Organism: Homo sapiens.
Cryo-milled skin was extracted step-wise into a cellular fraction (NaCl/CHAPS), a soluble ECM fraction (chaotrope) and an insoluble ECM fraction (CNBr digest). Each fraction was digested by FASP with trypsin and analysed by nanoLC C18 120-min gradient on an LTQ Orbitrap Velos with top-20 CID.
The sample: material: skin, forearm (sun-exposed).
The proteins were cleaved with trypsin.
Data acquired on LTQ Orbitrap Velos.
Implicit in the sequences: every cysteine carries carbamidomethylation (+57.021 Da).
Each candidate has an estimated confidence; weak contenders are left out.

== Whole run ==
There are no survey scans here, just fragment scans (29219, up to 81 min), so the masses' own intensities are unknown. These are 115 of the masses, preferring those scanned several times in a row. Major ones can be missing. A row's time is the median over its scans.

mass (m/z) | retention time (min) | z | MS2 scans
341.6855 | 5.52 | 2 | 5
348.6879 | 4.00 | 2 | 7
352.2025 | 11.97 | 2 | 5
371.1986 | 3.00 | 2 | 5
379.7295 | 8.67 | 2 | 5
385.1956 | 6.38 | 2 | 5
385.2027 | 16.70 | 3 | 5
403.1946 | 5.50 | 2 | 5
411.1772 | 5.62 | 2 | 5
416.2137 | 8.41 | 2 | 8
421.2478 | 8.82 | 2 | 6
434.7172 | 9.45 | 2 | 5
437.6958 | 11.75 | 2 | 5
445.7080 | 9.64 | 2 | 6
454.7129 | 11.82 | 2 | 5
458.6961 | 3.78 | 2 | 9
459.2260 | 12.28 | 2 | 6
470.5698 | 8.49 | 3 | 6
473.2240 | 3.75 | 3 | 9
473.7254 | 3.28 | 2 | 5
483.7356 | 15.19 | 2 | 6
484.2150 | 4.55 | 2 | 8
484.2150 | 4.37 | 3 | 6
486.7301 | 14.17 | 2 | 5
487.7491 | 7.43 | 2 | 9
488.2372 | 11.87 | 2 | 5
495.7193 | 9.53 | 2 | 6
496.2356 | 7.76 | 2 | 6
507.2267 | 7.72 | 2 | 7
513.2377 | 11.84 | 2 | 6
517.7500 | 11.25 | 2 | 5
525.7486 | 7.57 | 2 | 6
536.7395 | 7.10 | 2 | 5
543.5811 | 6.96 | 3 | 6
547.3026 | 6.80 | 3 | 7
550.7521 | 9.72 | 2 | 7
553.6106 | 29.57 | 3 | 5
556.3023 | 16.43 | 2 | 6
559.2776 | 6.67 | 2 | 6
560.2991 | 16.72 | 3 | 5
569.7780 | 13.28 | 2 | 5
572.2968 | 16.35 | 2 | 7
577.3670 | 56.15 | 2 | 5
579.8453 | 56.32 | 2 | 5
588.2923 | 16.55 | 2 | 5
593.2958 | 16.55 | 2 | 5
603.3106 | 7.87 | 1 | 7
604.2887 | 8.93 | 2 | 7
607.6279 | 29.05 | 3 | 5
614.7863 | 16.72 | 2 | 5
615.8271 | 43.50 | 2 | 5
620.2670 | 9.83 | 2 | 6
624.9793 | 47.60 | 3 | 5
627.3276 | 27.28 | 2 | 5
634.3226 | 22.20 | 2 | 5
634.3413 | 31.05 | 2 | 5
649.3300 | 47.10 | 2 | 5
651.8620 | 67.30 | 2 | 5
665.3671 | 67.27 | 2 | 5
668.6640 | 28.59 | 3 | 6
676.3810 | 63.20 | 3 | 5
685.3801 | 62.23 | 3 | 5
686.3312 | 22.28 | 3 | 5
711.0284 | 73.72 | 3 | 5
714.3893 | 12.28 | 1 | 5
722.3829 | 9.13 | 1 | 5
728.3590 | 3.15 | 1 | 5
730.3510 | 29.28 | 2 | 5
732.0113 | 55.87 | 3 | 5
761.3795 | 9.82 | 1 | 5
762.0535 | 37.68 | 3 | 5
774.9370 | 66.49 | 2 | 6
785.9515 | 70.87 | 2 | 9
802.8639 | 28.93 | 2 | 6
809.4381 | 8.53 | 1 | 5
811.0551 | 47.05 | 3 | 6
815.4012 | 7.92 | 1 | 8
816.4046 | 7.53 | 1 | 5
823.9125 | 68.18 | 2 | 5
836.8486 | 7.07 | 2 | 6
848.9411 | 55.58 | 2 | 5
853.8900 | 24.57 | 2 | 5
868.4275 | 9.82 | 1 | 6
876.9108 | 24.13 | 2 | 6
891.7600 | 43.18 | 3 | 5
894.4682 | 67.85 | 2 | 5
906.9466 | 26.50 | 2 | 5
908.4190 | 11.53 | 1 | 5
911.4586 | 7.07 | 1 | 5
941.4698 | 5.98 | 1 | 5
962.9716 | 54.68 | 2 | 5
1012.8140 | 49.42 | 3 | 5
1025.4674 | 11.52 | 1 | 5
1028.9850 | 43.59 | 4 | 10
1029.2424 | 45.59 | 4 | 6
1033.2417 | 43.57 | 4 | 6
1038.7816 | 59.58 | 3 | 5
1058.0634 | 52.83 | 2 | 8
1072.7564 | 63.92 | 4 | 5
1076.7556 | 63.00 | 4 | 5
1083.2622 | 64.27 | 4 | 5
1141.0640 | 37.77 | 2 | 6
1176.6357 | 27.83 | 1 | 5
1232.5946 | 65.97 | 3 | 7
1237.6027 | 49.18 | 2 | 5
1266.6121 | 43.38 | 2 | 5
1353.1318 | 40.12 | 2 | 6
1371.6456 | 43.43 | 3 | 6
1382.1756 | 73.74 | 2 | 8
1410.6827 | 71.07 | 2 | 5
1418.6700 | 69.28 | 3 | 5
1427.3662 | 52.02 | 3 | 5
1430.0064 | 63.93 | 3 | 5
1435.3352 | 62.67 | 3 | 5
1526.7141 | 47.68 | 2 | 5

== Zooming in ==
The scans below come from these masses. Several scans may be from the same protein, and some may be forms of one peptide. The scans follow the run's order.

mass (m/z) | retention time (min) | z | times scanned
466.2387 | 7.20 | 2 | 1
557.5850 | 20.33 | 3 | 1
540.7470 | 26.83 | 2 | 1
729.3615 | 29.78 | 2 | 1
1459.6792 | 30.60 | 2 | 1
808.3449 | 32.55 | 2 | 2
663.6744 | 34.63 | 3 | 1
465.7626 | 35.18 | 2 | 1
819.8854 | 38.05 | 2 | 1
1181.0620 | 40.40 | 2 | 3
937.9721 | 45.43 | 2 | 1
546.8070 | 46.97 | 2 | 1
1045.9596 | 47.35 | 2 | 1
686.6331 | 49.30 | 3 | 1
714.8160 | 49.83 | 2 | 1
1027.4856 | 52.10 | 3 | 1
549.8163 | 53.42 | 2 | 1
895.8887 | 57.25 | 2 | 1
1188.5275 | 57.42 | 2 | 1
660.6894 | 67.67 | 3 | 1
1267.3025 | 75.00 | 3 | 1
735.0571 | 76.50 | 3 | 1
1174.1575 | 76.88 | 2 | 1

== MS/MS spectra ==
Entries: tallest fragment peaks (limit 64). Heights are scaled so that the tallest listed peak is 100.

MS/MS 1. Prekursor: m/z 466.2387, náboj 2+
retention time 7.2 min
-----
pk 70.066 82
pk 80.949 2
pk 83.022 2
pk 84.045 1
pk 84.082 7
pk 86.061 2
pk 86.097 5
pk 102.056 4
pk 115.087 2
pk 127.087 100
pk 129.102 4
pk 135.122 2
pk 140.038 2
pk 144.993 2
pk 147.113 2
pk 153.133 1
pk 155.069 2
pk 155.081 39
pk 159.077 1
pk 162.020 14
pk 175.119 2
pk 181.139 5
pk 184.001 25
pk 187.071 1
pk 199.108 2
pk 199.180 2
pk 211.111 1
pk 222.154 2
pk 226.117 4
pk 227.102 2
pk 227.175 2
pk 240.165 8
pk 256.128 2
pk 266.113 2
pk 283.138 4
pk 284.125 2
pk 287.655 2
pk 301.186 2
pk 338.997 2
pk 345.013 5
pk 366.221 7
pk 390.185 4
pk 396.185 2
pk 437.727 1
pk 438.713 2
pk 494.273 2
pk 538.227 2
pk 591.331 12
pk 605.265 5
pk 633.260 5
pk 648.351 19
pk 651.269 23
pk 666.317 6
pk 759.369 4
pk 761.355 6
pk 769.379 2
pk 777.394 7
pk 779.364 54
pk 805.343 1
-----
Ion assignments: {"181.139": "y1 +R[Label:13C(6)]", "366.221": "y3 +GQ", "494.273": "y4 +Q", "591.331": "y5 +P", "648.351": "y6 +G", "777.394": "y7 +E", "437.727": "y8^2 +P", "155.081": "b2 +GP", "284.125": "b3 +E", "287.655": "y5-NH3^2", "266.113": "b3-H2O", "605.265": "b7-H2O", "127.087": "a2", "256.128": "a3", "159.077": "internal-EG-CO", "187.071": "internal-EG", "199.108": "internal-PE-CO", "226.117": "internal-PQ", "227.102": "internal-PE", "283.138": "internal-GPQ", "70.066": "Imm-P", "84.045": "Imm-E-H2O", "102.056": "Imm-E"}
Candidate: GPEGPQGQR[Label:13C(6)]
Conf.: near certain

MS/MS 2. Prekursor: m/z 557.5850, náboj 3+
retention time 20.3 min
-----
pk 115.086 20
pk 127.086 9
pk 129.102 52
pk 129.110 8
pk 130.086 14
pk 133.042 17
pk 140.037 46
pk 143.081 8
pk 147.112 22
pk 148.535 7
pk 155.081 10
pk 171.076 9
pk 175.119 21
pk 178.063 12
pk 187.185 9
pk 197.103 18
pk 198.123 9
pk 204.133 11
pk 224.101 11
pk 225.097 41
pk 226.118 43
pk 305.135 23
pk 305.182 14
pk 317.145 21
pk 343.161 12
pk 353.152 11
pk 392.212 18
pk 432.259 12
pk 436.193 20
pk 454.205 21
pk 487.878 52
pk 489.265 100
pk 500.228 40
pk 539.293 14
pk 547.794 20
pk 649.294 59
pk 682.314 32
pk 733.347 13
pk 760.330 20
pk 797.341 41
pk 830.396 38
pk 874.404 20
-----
Ion assignments: {"147.112": "y1 +K", "305.182": "y3 +GT", "392.212": "y4 +S", "489.265": "y5 +P", "649.294": "y6 +C", "874.404": "y8 +PQ", "225.097": "b2 +HS", "353.152": "b3 +Q", "454.205": "b4 +T", "682.314": "b6 +ID", "797.341": "b7 +D", "129.102": "y1-H2O", "130.086": "y1-NH3", "760.330": "y7-NH3", "436.193": "b4-H2O", "197.103": "a2", "198.123": "internal-PQ-CO", "226.118": "internal-PQ", "317.145": "internal-SQT", "343.161": "internal-PSGT", "133.042": "Imm-C(cam)"}
Candidate: HSQTIDDPQCPSGTK
Conf.: near certain

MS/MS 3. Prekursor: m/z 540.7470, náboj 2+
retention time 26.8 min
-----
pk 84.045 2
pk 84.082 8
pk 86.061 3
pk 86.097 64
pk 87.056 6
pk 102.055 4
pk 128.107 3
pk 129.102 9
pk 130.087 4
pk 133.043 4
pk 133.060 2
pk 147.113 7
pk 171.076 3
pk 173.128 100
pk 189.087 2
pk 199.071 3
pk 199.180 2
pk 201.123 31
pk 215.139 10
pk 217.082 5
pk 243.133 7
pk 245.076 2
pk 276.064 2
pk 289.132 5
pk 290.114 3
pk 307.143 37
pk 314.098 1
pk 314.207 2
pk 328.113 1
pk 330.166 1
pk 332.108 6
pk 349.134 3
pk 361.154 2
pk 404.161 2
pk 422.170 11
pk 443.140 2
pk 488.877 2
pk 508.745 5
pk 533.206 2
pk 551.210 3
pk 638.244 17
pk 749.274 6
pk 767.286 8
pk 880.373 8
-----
Ion assignments: {"147.113": "y1 +K", "307.143": "y2 +C", "422.170": "y3 +D", "551.210": "y4 +E", "638.244": "y5 +S", "767.286": "y6 +E", "880.373": "y7 +L", "201.123": "b2 +SL", "314.207": "b3 +L", "129.102": "y1-H2O", "130.087": "y1-NH3", "289.132": "y2-H2O", "290.114": "y2-NH3", "404.161": "y3-H2O", "533.206": "y4-H2O", "749.274": "y6-H2O", "173.128": "a2", "189.087": "internal-ES-CO", "199.071": "internal-ES-H2O", "215.139": "internal-LE-CO", "217.082": "internal-ES", "243.133": "internal-LE", "245.076": "internal-ED", "276.064": "internal-DC", "314.098": "internal-SED-H2O", "330.166": "internal-LES", "332.108": "internal-SED", "84.045": "Imm-E-H2O", "84.082": "Imm-K-NH3", "86.097": "Imm-L/I", "102.055": "Imm-E", "133.043": "Imm-C(cam)"}
Candidate: SLLESEDCK
Conf.: near certain

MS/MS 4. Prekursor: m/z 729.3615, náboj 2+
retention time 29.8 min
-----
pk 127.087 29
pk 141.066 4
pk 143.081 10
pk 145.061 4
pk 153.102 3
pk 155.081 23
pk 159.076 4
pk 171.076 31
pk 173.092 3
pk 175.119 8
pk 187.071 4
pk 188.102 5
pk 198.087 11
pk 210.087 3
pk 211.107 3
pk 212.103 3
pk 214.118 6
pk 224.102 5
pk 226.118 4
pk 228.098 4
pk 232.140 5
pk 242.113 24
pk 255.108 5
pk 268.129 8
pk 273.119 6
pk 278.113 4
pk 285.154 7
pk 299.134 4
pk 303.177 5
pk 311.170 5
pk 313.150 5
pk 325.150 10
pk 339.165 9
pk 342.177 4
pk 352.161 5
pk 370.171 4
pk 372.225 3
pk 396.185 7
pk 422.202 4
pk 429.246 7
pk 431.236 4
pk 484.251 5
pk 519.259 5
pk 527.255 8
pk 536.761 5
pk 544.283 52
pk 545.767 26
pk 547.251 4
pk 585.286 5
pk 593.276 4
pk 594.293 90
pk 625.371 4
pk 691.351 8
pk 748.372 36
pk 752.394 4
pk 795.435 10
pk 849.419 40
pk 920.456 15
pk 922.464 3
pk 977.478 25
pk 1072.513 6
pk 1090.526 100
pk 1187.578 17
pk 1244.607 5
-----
Ion assignments: {"175.119": "y1 +R", "232.140": "y2 +G", "303.177": "y3 +A", "544.283": "y6 +PGS", "691.351": "y7 +F", "748.372": "y8 +G", "849.419": "y9 +T", "920.456": "y10 +A", "977.478": "y11 +G", "527.255": "y6-NH3", "212.103": "b2-H2O", "224.102": "internal-PGS-H2O", "226.118": "internal-PGA", "242.113": "internal-PGS", "273.119": "internal-GSAG", "313.150": "internal-PGSA", "370.171": "internal-PGSAG"}
Candidate: TQGPPGATGFPGSAGR
Conf.: near certain

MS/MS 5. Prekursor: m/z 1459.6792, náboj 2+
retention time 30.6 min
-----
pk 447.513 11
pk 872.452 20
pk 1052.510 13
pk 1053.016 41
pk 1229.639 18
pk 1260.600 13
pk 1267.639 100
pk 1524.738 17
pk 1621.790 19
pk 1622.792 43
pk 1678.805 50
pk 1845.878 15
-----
Ion assignments: {"872.452": "y9", "1267.639": "y13", "1524.738": "y16 +P[Oxidation]GS", "1621.790": "y17 +P", "1678.805": "y18 +G", "1052.510": "y23^2"}
Candidate: GPTGSP[Oxidation]GTSGPP[Oxidation]GSAGPP[Oxidation]GSP[Oxidation]GPQGSTGPQGIR
Conf.: long shot

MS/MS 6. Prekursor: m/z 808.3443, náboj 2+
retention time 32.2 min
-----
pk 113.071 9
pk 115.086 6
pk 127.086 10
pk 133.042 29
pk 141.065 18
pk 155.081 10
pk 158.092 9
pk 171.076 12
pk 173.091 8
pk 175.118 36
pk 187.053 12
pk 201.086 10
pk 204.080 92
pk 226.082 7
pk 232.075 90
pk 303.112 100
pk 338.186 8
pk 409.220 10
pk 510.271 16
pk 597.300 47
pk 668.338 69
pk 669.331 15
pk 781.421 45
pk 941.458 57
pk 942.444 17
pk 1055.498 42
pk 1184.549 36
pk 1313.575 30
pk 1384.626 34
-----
Ion assignments: {"175.118": "y1 +R", "338.186": "y2 +Y", "409.220": "y3 +A", "510.271": "y4 +T", "597.300": "y5 +S", "668.338": "y6 +A", "781.421": "y7 +L", "941.458": "y8 +C", "1055.498": "y9 +N", "1184.549": "y10 +E", "1313.575": "y11 +E", "1384.626": "y12 +A", "232.075": "b2 +CA", "303.112": "b3 +A", "158.092": "y1-NH3", "133.042": "a1", "204.080": "a2", "155.081": "internal-TA-H2O", "173.091": "internal-TA", "201.086": "internal-AE"}
Candidate: CAAEENCLASTAYR
Conf.: near certain

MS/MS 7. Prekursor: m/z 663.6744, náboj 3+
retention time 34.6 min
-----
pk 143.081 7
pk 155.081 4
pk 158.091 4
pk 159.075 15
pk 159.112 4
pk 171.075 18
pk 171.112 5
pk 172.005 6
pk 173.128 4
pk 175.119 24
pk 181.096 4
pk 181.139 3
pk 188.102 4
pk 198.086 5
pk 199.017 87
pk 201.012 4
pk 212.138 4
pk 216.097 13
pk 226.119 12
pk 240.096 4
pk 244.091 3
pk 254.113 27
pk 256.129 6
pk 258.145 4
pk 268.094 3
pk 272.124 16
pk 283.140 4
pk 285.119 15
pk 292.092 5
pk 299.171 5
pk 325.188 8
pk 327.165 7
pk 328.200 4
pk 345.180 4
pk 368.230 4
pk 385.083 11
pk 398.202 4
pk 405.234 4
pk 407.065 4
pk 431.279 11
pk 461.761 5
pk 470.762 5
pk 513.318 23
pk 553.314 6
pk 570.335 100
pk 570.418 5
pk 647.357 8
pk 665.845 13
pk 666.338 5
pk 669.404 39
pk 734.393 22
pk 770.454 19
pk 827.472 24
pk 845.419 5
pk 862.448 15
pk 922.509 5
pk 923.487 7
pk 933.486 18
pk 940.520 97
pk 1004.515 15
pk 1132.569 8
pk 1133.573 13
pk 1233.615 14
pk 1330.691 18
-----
Ion assignments: none made
Candidate: unidentified

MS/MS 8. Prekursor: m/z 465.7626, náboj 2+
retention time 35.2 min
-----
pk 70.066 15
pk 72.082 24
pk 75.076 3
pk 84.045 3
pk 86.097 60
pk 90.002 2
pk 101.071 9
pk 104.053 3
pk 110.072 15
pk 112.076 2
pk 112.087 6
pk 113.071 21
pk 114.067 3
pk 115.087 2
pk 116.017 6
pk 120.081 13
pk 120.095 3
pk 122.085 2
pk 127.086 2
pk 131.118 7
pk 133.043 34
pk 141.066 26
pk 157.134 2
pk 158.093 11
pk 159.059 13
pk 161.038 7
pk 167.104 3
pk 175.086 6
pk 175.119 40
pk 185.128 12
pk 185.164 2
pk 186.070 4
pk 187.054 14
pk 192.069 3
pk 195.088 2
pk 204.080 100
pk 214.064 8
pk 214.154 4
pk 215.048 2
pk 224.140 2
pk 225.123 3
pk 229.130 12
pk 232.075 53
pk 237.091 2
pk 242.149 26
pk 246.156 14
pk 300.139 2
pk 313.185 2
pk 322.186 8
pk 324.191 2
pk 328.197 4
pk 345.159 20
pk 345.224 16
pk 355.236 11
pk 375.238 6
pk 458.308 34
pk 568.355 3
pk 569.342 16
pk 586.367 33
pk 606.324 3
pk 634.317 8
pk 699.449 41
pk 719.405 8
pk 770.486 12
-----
Ion assignments: {"175.119": "y1 +R", "246.156": "y2 +A", "345.224": "y3 +V", "458.308": "y4 +I", "586.367": "y5 +Q", "699.449": "y6 +L", "770.486": "y7 +A", "232.075": "b2 +CA", "345.159": "b3 +L", "158.093": "y1-NH3", "229.130": "y2-NH3", "328.197": "y3-NH3", "569.342": "y5-NH3", "214.064": "b2-H2O", "133.043": "a1", "204.080": "a2", "157.134": "internal-AL-CO", "185.128": "internal-AL", "214.154": "internal-LQ-CO", "242.149": "internal-LQ", "313.185": "internal-ALQ", "355.236": "internal-LQI", "72.082": "Imm-V", "84.045": "Imm-Q-NH3", "86.097": "Imm-L/I", "101.071": "Imm-Q", "112.087": "Imm-R-NH3"}
Candidate: CALQIVAR
Conf.: near certain

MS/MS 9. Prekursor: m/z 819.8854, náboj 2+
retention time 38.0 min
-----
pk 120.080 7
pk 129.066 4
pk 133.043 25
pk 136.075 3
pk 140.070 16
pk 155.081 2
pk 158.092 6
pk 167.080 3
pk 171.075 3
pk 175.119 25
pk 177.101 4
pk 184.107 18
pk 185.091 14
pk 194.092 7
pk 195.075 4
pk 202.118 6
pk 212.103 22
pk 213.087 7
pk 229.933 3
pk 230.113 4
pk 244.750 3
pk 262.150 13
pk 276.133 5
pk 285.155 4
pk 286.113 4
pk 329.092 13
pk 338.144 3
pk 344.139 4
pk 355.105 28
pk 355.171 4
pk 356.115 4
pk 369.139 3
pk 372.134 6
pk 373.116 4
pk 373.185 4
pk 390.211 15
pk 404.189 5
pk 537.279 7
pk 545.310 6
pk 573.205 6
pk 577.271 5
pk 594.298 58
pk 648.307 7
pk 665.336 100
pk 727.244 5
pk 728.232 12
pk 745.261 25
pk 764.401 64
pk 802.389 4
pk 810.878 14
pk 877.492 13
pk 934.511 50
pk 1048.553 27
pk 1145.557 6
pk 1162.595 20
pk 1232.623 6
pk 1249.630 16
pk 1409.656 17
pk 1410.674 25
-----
Ion assignments: {"175.119": "y1 +R", "262.150": "y2 +S", "390.211": "y3 +Q", "537.279": "y4 +F", "594.298": "y5 +G", "665.336": "y6 +A", "764.401": "y7 +V", "877.492": "y8 +L", "934.511": "y9 +G", "1048.553": "y10 +N", "1162.595": "y11 +N", "1249.630": "y12 +S", "1409.656": "y13 +C", "230.113": "b2 +QT", "158.092": "y1-NH3", "373.185": "y3-NH3", "577.271": "y5-NH3", "648.307": "y6-NH3", "1145.557": "y11-NH3", "212.103": "b2-H2O", "213.087": "b2-NH3", "372.134": "b3-H2O", "373.116": "b3-NH3", "573.205": "b5-H2O", "745.261": "b7-NH3", "202.118": "a2", "810.878": "precursor-H2O^2", "129.066": "internal-AG", "276.133": "internal-FQ", "285.155": "internal-NGL", "286.113": "internal-NNG", "120.080": "Imm-F", "133.043": "Imm-C(cam)"}
Candidate: QTCSNNGLVAGFQSR
Conf.: near certain

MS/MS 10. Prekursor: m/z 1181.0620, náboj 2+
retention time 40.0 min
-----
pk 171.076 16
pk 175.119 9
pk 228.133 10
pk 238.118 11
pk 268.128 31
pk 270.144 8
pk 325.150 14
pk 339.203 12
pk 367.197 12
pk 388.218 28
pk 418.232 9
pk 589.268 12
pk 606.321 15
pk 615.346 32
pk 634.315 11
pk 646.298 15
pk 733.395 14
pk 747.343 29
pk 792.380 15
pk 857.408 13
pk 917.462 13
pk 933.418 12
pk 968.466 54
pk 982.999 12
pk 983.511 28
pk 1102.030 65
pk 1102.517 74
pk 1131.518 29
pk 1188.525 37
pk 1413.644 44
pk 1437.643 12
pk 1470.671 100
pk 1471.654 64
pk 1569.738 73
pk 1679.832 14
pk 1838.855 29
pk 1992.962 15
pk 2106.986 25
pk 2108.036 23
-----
Ion assignments: {"175.119": "y1 +R", "589.268": "y5", "646.298": "y6 +G", "747.343": "y7 +T", "933.418": "y9 +GE", "1131.518": "y11 +PT", "1188.525": "y12 +G", "1413.644": "y14 +PQ", "1470.671": "y15 +G", "1569.738": "y16 +V", "1838.855": "y19 +P[Oxidation]GV", "968.466": "y20^2 +P", "1992.962": "y21 +G", "1102.030": "y23^2 +PP[Oxidation]", "792.380": "b9", "238.118": "b3-H2O", "228.133": "a3", "171.076": "internal-P[Oxidation]G", "268.128": "internal-GPP[Oxidation]", "270.144": "internal-P[Oxidation]GV", "325.150": "internal-GPP[Oxidation]G", "367.197": "internal-PP[Oxidation]GV"}
Candidate: TGPP[Oxidation]GPP[Oxidation]GVVGPQGPTGETGPMGER
Conf.: likely

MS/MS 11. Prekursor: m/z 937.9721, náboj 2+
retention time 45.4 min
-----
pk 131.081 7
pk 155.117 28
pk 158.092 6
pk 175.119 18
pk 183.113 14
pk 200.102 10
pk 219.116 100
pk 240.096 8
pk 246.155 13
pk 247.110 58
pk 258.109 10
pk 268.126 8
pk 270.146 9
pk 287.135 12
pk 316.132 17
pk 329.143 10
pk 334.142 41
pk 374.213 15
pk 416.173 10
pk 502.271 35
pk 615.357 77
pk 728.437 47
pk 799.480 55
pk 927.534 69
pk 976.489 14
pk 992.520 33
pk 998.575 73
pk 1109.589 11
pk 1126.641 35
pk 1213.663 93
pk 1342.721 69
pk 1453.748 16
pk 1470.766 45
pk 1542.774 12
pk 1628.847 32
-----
Ion assignments: {"175.119": "y1 +R", "246.155": "y2 +A", "374.213": "y3 +Q", "502.271": "y4 +Q", "615.357": "y5 +L", "728.437": "y6 +I", "799.480": "y7 +A", "927.534": "y8 +Q", "998.575": "y9 +A", "1126.641": "y10 +Q", "1213.663": "y11 +S", "1342.721": "y12 +E", "1470.766": "y13 +Q", "1628.847": "y15 +SA", "247.110": "b2 +M[Oxidation]V", "334.142": "b3 +S", "158.092": "y1-NH3", "1109.589": "y10-NH3", "1453.748": "y13-NH3", "183.113": "b2-CH4SO", "270.146": "b3-CH4SO", "316.132": "b3-H2O", "219.116": "a2", "200.102": "internal-AQ", "240.096": "internal-QE-H2O", "258.109": "internal-QE", "287.135": "internal-SAQ", "329.143": "internal-AQE"}
Candidate: M[Oxidation]VSAQESQAQAILQQAR
Conf.: near certain

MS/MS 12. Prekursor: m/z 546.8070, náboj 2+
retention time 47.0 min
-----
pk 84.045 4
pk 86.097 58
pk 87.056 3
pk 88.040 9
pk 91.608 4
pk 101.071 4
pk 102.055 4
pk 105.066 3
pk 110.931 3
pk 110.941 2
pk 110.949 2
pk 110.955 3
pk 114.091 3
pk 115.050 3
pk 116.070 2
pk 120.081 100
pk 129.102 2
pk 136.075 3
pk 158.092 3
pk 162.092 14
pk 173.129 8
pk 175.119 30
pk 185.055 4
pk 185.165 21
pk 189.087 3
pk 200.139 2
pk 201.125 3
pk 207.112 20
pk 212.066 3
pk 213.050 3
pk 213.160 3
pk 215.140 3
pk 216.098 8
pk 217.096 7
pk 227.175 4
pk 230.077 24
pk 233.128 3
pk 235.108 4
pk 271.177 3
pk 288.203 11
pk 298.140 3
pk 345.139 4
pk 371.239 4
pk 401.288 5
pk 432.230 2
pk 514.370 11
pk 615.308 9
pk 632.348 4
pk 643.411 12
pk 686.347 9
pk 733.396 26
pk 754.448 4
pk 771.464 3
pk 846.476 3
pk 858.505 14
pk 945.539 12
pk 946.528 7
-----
Ion assignments: {"175.119": "y1 +R", "288.203": "y2 +L", "401.288": "y3 +I", "514.370": "y4 +L", "643.411": "y5 +E", "858.505": "y7 +SQ", "945.539": "y8 +S", "235.108": "b2 +FS", "158.092": "y1-NH3", "271.177": "y2-NH3", "754.448": "y6-NH3", "217.096": "b2-H2O", "207.112": "a2", "216.098": "internal-SQ", "227.175": "internal-LI", "345.139": "internal-SQE", "84.045": "Imm-E-H2O", "86.097": "Imm-L/I", "101.071": "Imm-Q", "102.055": "Imm-E", "120.081": "Imm-F"}
Candidate: FSSQELILR
Conf.: near certain

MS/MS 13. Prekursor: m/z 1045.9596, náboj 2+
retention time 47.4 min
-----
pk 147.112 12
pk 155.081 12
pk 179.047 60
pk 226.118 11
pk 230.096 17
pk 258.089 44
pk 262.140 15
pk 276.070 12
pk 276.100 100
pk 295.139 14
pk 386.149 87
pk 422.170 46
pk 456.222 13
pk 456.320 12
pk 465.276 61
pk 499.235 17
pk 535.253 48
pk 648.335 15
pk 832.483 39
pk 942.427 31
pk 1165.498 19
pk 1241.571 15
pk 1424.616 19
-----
Ion assignments: {"147.112": "y1 +K", "262.140": "y2 +D", "422.170": "y3 +C", "535.253": "y4 +L", "648.335": "y5 +I", "1165.498": "y10", "386.149": "internal-PCQ", "499.235": "internal-PCQI"}
Candidate: PAPCQICVCDNGAILCDK
Conf.: very likely

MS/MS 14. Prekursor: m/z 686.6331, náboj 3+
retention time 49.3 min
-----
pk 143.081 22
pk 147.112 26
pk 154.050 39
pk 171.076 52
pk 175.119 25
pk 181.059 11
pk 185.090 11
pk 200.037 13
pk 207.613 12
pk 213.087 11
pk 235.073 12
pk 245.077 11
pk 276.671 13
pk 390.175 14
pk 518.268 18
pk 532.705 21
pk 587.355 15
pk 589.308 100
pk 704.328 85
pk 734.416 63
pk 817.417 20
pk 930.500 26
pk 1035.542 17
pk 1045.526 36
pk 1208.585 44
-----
Ion assignments: {"175.119": "y1 +R", "518.268": "y4 +NTQ", "589.308": "y5 +A", "704.328": "y6 +D", "817.417": "y7 +L", "930.500": "y8 +L", "1045.526": "y9 +D", "1208.585": "y10 +Y", "235.073": "b2 +SM[Oxidation]", "171.076": "b2-CH4SO", "245.077": "internal-DE"}
Candidate: SM[Oxidation]DEFSHYDLLDANTQR
Conf.: near certain

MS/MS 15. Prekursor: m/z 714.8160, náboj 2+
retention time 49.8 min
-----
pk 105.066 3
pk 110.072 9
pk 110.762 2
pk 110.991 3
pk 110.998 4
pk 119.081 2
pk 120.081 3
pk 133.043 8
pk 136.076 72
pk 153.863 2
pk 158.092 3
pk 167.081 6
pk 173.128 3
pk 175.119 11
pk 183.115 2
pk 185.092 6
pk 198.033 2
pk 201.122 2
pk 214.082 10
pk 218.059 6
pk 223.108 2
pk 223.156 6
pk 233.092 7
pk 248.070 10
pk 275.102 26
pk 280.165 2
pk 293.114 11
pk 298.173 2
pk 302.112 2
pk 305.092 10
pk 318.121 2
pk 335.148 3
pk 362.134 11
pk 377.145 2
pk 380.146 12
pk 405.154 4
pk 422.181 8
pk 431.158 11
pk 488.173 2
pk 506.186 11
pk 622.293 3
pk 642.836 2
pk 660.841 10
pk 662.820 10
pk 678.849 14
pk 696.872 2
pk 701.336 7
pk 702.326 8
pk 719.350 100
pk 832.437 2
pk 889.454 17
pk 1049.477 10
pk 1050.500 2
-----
Ion assignments: {"175.119": "y1 +R", "335.148": "y2 +C", "422.181": "y3 +S", "622.293": "y5 +SL", "719.350": "y6 +P", "832.437": "y7 +L", "889.454": "y8 +G", "1049.477": "y9 +C", "293.114": "b2 +[Acetyl]-SY", "380.146": "b3 +S", "158.092": "y1-NH3", "318.121": "y2-NH3", "405.154": "y3-NH3", "701.336": "y6-H2O", "702.326": "y6-NH3", "275.102": "b2-H2O", "362.134": "b3-H2O", "167.081": "internal-PS-H2O", "173.128": "internal-SL-CO", "183.115": "internal-SL-H2O", "185.092": "internal-PS", "201.122": "internal-SL", "218.059": "internal-CG", "248.070": "internal-SC", "280.165": "internal-LPS-H2O", "298.173": "internal-LPS", "305.092": "internal-SCG", "133.043": "Imm-C(cam)", "136.076": "Imm-Y"}
Candidate: [Acetyl]-SYSCGLPSLSCR
Conf.: near certain

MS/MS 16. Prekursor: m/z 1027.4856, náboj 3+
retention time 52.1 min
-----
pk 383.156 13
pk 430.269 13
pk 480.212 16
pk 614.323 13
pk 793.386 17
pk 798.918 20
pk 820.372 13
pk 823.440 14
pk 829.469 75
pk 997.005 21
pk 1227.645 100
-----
Ion assignments: {"829.469": "y7", "1227.645": "y11", "614.323": "y11^2", "383.156": "internal-P[Oxidation]GPD"}
Candidate: GFP[Oxidation]GP[Oxidation]P[Oxidation]GPDGLPGSM[Oxidation]GPP[Oxidation]GTPSVDHGFLVTR
Conf.: long shot
Other possibilities: GFP[Oxidation]GPP[Oxidation]GP[Oxidation]DGLPGSM[Oxidation]GPP[Oxidation]GTPSVDHGFLVTR - long shot; GFP[Oxidation]GP[Oxidation]P[Oxidation]GPDGLP[Oxidation]GSM[Oxidation]GPPGTPSVDHGFLVTR - long shot; GFP[Oxidation]GPP[Oxidation]GP[Oxidation]DGLP[Oxidation]GSM[Oxidation]GPPGTPSVDHGFLVTR - long shot

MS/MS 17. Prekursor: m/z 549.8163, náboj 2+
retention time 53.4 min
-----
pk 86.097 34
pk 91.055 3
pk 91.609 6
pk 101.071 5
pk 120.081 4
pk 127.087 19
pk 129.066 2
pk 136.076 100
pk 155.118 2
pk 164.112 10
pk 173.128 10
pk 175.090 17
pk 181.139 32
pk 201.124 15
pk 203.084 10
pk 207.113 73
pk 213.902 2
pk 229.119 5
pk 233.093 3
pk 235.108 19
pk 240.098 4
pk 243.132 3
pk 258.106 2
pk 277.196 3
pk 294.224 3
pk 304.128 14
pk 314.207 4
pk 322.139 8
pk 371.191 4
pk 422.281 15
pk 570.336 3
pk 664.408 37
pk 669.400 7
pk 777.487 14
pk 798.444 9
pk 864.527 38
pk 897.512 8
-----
Against scan 12, this peptide measures about 6.02 Da heavier. Recurring here: that scan's b2. Moved by the same mass: scan 12's y1 to 181.139, y2 to 294.224, y7 to 864.527.
Ion assignments: {"181.139": "y1 +R[Label:13C(6)]", "294.224": "y2 +L", "777.487": "y6", "864.527": "y7 +S", "235.108": "b2 +FS", "322.139": "b3 +S", "164.112": "y1-NH3", "277.196": "y2-NH3", "304.128": "b3-H2O", "207.113": "a2", "240.098": "internal-QE-H2O", "243.132": "internal-EL", "258.106": "internal-QE", "371.191": "internal-QEL", "86.097": "Imm-L/I", "101.071": "Imm-Q", "120.081": "Imm-F"}
Candidate: FSSQELILR[Label:13C(6)]
Conf.: near certain

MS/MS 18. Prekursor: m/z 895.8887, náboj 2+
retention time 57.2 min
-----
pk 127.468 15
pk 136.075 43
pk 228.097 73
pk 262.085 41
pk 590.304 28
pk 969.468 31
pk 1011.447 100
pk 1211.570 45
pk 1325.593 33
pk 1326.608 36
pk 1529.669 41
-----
Ion assignments: {"590.304": "y5", "1011.447": "y9", "1211.570": "y11 +SI", "1325.593": "y12 +N", "1529.669": "y14 +GF", "262.085": "b2 +TC"}
Candidate: TCGFNSIGCGFRPGNF
Conf.: very likely

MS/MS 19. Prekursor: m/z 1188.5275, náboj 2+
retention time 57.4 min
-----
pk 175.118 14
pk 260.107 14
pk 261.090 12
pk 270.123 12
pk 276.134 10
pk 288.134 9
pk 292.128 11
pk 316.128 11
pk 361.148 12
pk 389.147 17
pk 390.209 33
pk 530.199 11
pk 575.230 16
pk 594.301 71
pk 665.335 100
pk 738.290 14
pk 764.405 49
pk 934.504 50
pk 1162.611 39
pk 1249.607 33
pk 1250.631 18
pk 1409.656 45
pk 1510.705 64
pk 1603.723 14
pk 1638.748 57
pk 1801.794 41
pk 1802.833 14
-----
Against scan 9, this peptide measures about 737.28 Da heavier. The peaks in common include that scan's y3, y5, y6, y7, y9, y11, y12 and y13.
Ion assignments: {"175.118": "y1 +R", "390.209": "y3 +QS", "594.301": "y5 +GF", "665.335": "y6 +A", "764.405": "y7 +V", "934.504": "y9 +GL", "1162.611": "y11 +NN", "1249.607": "y12 +S", "1409.656": "y13 +C", "1510.705": "y14 +T", "1638.748": "y15 +Q", "260.107": "b3 +AGM", "389.147": "b4 +E", "575.230": "b5 +W", "738.290": "b6 +Y", "261.090": "internal-ME", "276.134": "internal-FQ", "288.134": "internal-EW-CO", "292.128": "internal-YQ", "316.128": "internal-EW"}
Candidate: AGMEWYQTCSNNGLVAGFQSR
Conf.: near certain

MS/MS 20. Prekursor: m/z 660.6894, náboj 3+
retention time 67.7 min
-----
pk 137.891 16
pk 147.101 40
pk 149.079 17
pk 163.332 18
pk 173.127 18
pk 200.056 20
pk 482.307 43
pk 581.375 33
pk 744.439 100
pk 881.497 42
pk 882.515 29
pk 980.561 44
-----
Ion assignments: {"482.307": "y4", "581.375": "y5 +V", "744.439": "y6 +Y", "881.497": "y7 +H", "980.561": "y8 +V"}
Candidate: GVTDNVVDTVVHYVPLPR
Conf.: very likely

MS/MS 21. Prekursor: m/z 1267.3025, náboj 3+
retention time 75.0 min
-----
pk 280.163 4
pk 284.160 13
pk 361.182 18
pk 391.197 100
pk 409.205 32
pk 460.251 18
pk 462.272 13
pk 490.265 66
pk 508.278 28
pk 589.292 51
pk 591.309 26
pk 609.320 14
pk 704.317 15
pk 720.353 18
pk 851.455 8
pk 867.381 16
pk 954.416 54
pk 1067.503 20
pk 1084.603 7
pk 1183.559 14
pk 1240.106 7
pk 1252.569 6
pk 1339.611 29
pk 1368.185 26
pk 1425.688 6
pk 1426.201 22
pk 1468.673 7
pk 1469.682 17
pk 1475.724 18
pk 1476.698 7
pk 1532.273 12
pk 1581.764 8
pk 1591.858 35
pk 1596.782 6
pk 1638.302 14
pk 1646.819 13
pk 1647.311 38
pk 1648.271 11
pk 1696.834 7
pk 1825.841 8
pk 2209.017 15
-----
Ion assignments: {"361.182": "y3 +GER", "460.251": "y4 +V", "589.292": "y5 +E", "704.317": "y6 +D", "867.381": "y7 +Y", "954.416": "y8 +S", "1067.503": "y9 +I", "1252.569": "y11 +GQ", "1339.611": "y12 +S", "1468.673": "y13 +E", "1581.764": "y14 +L", "2209.017": "y20", "1368.185": "y25^2", "1425.688": "y26^2 +D", "1646.819": "y30^2", "409.205": "b4", "508.278": "b5 +V", "609.320": "b6 +T", "851.455": "b8 +EL", "1591.858": "b15", "1638.302": "y30-NH3^2", "391.197": "b4-H2O", "490.265": "b5-H2O", "591.309": "b6-H2O", "720.353": "b7-H2O", "280.163": "a3", "1647.311": "y30^2+i"}
Candidate: [Gln->pyro-Glu]-QPVTVTELVDSGILRPSTVNELESGQISYDEVGER
Conf.: near certain

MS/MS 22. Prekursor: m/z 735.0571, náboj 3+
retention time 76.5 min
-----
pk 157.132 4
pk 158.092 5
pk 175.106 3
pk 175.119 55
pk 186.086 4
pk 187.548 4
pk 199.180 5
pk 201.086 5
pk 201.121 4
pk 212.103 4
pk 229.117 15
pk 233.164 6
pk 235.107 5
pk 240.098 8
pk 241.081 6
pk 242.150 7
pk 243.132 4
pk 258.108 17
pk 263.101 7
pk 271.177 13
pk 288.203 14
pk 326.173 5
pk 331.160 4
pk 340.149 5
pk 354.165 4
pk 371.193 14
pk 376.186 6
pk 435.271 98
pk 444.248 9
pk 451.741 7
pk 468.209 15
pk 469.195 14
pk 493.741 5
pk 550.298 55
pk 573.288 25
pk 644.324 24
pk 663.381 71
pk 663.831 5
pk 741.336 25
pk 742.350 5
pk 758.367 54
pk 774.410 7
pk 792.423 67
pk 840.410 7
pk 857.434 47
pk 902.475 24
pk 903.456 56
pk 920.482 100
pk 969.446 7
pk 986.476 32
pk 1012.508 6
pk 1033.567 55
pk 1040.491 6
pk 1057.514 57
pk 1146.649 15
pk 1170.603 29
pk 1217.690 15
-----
Ion assignments: {"175.119": "y1 +R", "288.203": "y2 +L", "435.271": "y3 +F", "550.298": "y4 +D", "663.381": "y5 +I", "792.423": "y6 +E", "920.482": "y7 +Q", "1033.567": "y8 +I", "1146.649": "y9 +L", "1217.690": "y10 +A", "331.160": "b3 +KSD", "444.248": "b4 +L", "573.288": "b5 +E", "644.324": "b6 +A", "758.367": "b7 +N", "857.434": "b8 +V", "986.476": "b9 +E", "493.741": "b9^2", "1057.514": "b10 +A", "1170.603": "b11 +L", "158.092": "y1-NH3", "271.177": "y2-NH3", "774.410": "y6-H2O", "902.475": "y7-H2O", "903.456": "y7-NH3", "451.741": "y7-H2O^2", "741.336": "b7-NH3", "840.410": "b8-NH3", "969.446": "b9-NH3", "1040.491": "b10-NH3", "186.086": "internal-AN", "201.086": "internal-EA", "201.121": "internal-DL-CO", "229.117": "internal-DL", "235.107": "internal-DF-CO", "240.098": "internal-QE-H2O", "242.150": "internal-IQ", "243.132": "internal-LE", "258.108": "internal-QE", "263.101": "internal-DF", "371.193": "internal-IQE", "376.186": "internal-IDF"}
Candidate: KSDLEANVEALIQEIDFLR
Conf.: near certain

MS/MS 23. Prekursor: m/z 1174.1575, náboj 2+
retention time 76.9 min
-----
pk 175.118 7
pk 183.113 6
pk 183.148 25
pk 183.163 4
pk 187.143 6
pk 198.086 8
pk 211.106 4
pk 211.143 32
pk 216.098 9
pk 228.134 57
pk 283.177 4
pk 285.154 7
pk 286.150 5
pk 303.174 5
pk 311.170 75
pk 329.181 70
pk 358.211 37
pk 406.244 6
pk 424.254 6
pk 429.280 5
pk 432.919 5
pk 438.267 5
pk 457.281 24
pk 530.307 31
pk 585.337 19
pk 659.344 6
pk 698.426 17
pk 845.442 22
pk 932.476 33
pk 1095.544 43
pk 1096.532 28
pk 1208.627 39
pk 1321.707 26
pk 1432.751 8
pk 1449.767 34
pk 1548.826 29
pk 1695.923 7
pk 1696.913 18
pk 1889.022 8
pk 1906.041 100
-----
Ion assignments: {"175.118": "y1 +R", "303.174": "y2 +Q", "530.307": "y4 +NI", "659.344": "y5 +E", "845.442": "y7 +SV", "932.476": "y8 +S", "1095.544": "y9 +Y", "1208.627": "y10 +L", "1321.707": "y11 +L", "1449.767": "y12 +Q", "1548.826": "y13 +V", "1695.923": "y14 +F", "1906.041": "y16 +PL", "228.134": "b2 +LN", "329.181": "b3 +T", "286.150": "y2-NH3", "1432.751": "y12-NH3", "1889.022": "y16-NH3", "211.106": "b2-NH3", "311.170": "b3-H2O", "424.254": "b4-H2O", "183.148": "internal-IP-CO", "198.086": "internal-NT-H2O", "211.143": "internal-IP", "216.098": "internal-NT", "358.211": "internal-PLF", "457.281": "internal-PLFV", "585.337": "internal-PLFVQ", "698.426": "internal-PLFVQL"}
Candidate: LNTIPLFVQLLYSSVENIQR
Conf.: near certain

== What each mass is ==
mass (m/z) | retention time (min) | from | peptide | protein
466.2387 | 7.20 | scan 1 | GPEGPQGQR[Label:13C(6)] | COL5A2
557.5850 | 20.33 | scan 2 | HSQTIDDPQCPSGTK | COL4A1
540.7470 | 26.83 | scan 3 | SLLESEDCK | KRT33A (or a close relative)
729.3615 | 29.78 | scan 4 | TQGPPGATGFPGSAGR | COL5A2
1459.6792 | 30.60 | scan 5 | GPTGSP[Oxidation]GTSGPP[Oxidation]GSAGPP[Oxidation]GSP[Oxidation]GPQGSTGPQGIR (only a guess) | COL5A2, if the peptide is right
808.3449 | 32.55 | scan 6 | CAAEENCLASTAYR | LOX
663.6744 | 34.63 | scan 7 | unknown | -
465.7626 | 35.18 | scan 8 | CALQIVAR | CXCL12
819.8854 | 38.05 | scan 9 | QTCSNNGLVAGFQSR | DPT
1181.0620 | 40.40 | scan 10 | TGPP[Oxidation]GPP[Oxidation]GVVGPQGPTGETGPMGER (uncertain) | COL5A1, if the peptide is right
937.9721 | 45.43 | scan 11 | M[Oxidation]VSAQESQAQAILQQAR | COL5A1
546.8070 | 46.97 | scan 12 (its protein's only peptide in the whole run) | FSSQELILR | TGM3 (rests on one peptide)
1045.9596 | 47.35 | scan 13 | PAPCQICVCDNGAILCDK | COL5A2
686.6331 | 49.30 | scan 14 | SM[Oxidation]DEFSHYDLLDANTQR | LOX
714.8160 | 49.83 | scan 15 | [Acetyl]-SYSCGLPSLSCR | KRT33A (or a close relative)
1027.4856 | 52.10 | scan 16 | GFP[Oxidation]GP[Oxidation]P[Oxidation]GPDGLPGSM[Oxidation]GPP[Oxidation]GTPSVDHGFLVTR (only a guess) | COL4A1, if the peptide is right
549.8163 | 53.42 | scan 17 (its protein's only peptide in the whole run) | FSSQELILR[Label:13C(6)] | TGM3 (rests on one peptide)
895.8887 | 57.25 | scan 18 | TCGFNSIGCGFRPGNF | KRT83 (or a close relative)
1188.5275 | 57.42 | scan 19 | AGMEWYQTCSNNGLVAGFQSR | DPT
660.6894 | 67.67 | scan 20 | GVTDNVVDTVVHYVPLPR | PLIN1
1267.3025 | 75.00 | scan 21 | [Gln->pyro-Glu]-QPVTVTELVDSGILRPSTVNELESGQISYDEVGER | DSP
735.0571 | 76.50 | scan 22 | KSDLEANVEALIQEIDFLR | KRT83 (or a close relative)
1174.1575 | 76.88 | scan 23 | LNTIPLFVQLLYSSVENIQR | JUP

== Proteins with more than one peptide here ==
- Scans 1, 4 and 13: 3 peptides of Collagen alpha-2(V) chain (COL5A2, P05997). These scans cover residues 56-73, 396-404 and 901-916 of its 1499 residues. Scan 5 may belong here too.
- Scans 3 and 15: 2 peptides of Keratin, type I cuticular Ha3-I (KRT33A, O76009). These scans cover residues 2-13 and 358-366 of its 404 residues. 1 of the peptides could also come from a close relative.
- Scans 6 and 14: 2 peptides of Protein-lysine 6-oxidase (LOX, P28300). These scans cover residues 238-251 and 297-313 of its 417 residues.
- Scans 9 and 19: 2 peptides of Dermatopontin (DPT, Q07507). These scans cover residues 98-118 of its 201 residues.
- Scans 18 and 22: 2 peptides of Keratin, type II cuticular Hb3 (KRT83, P78385). These scans cover residues 2-17 and 227-245 of its 493 residues. 1 of the peptides could also come from a close relative.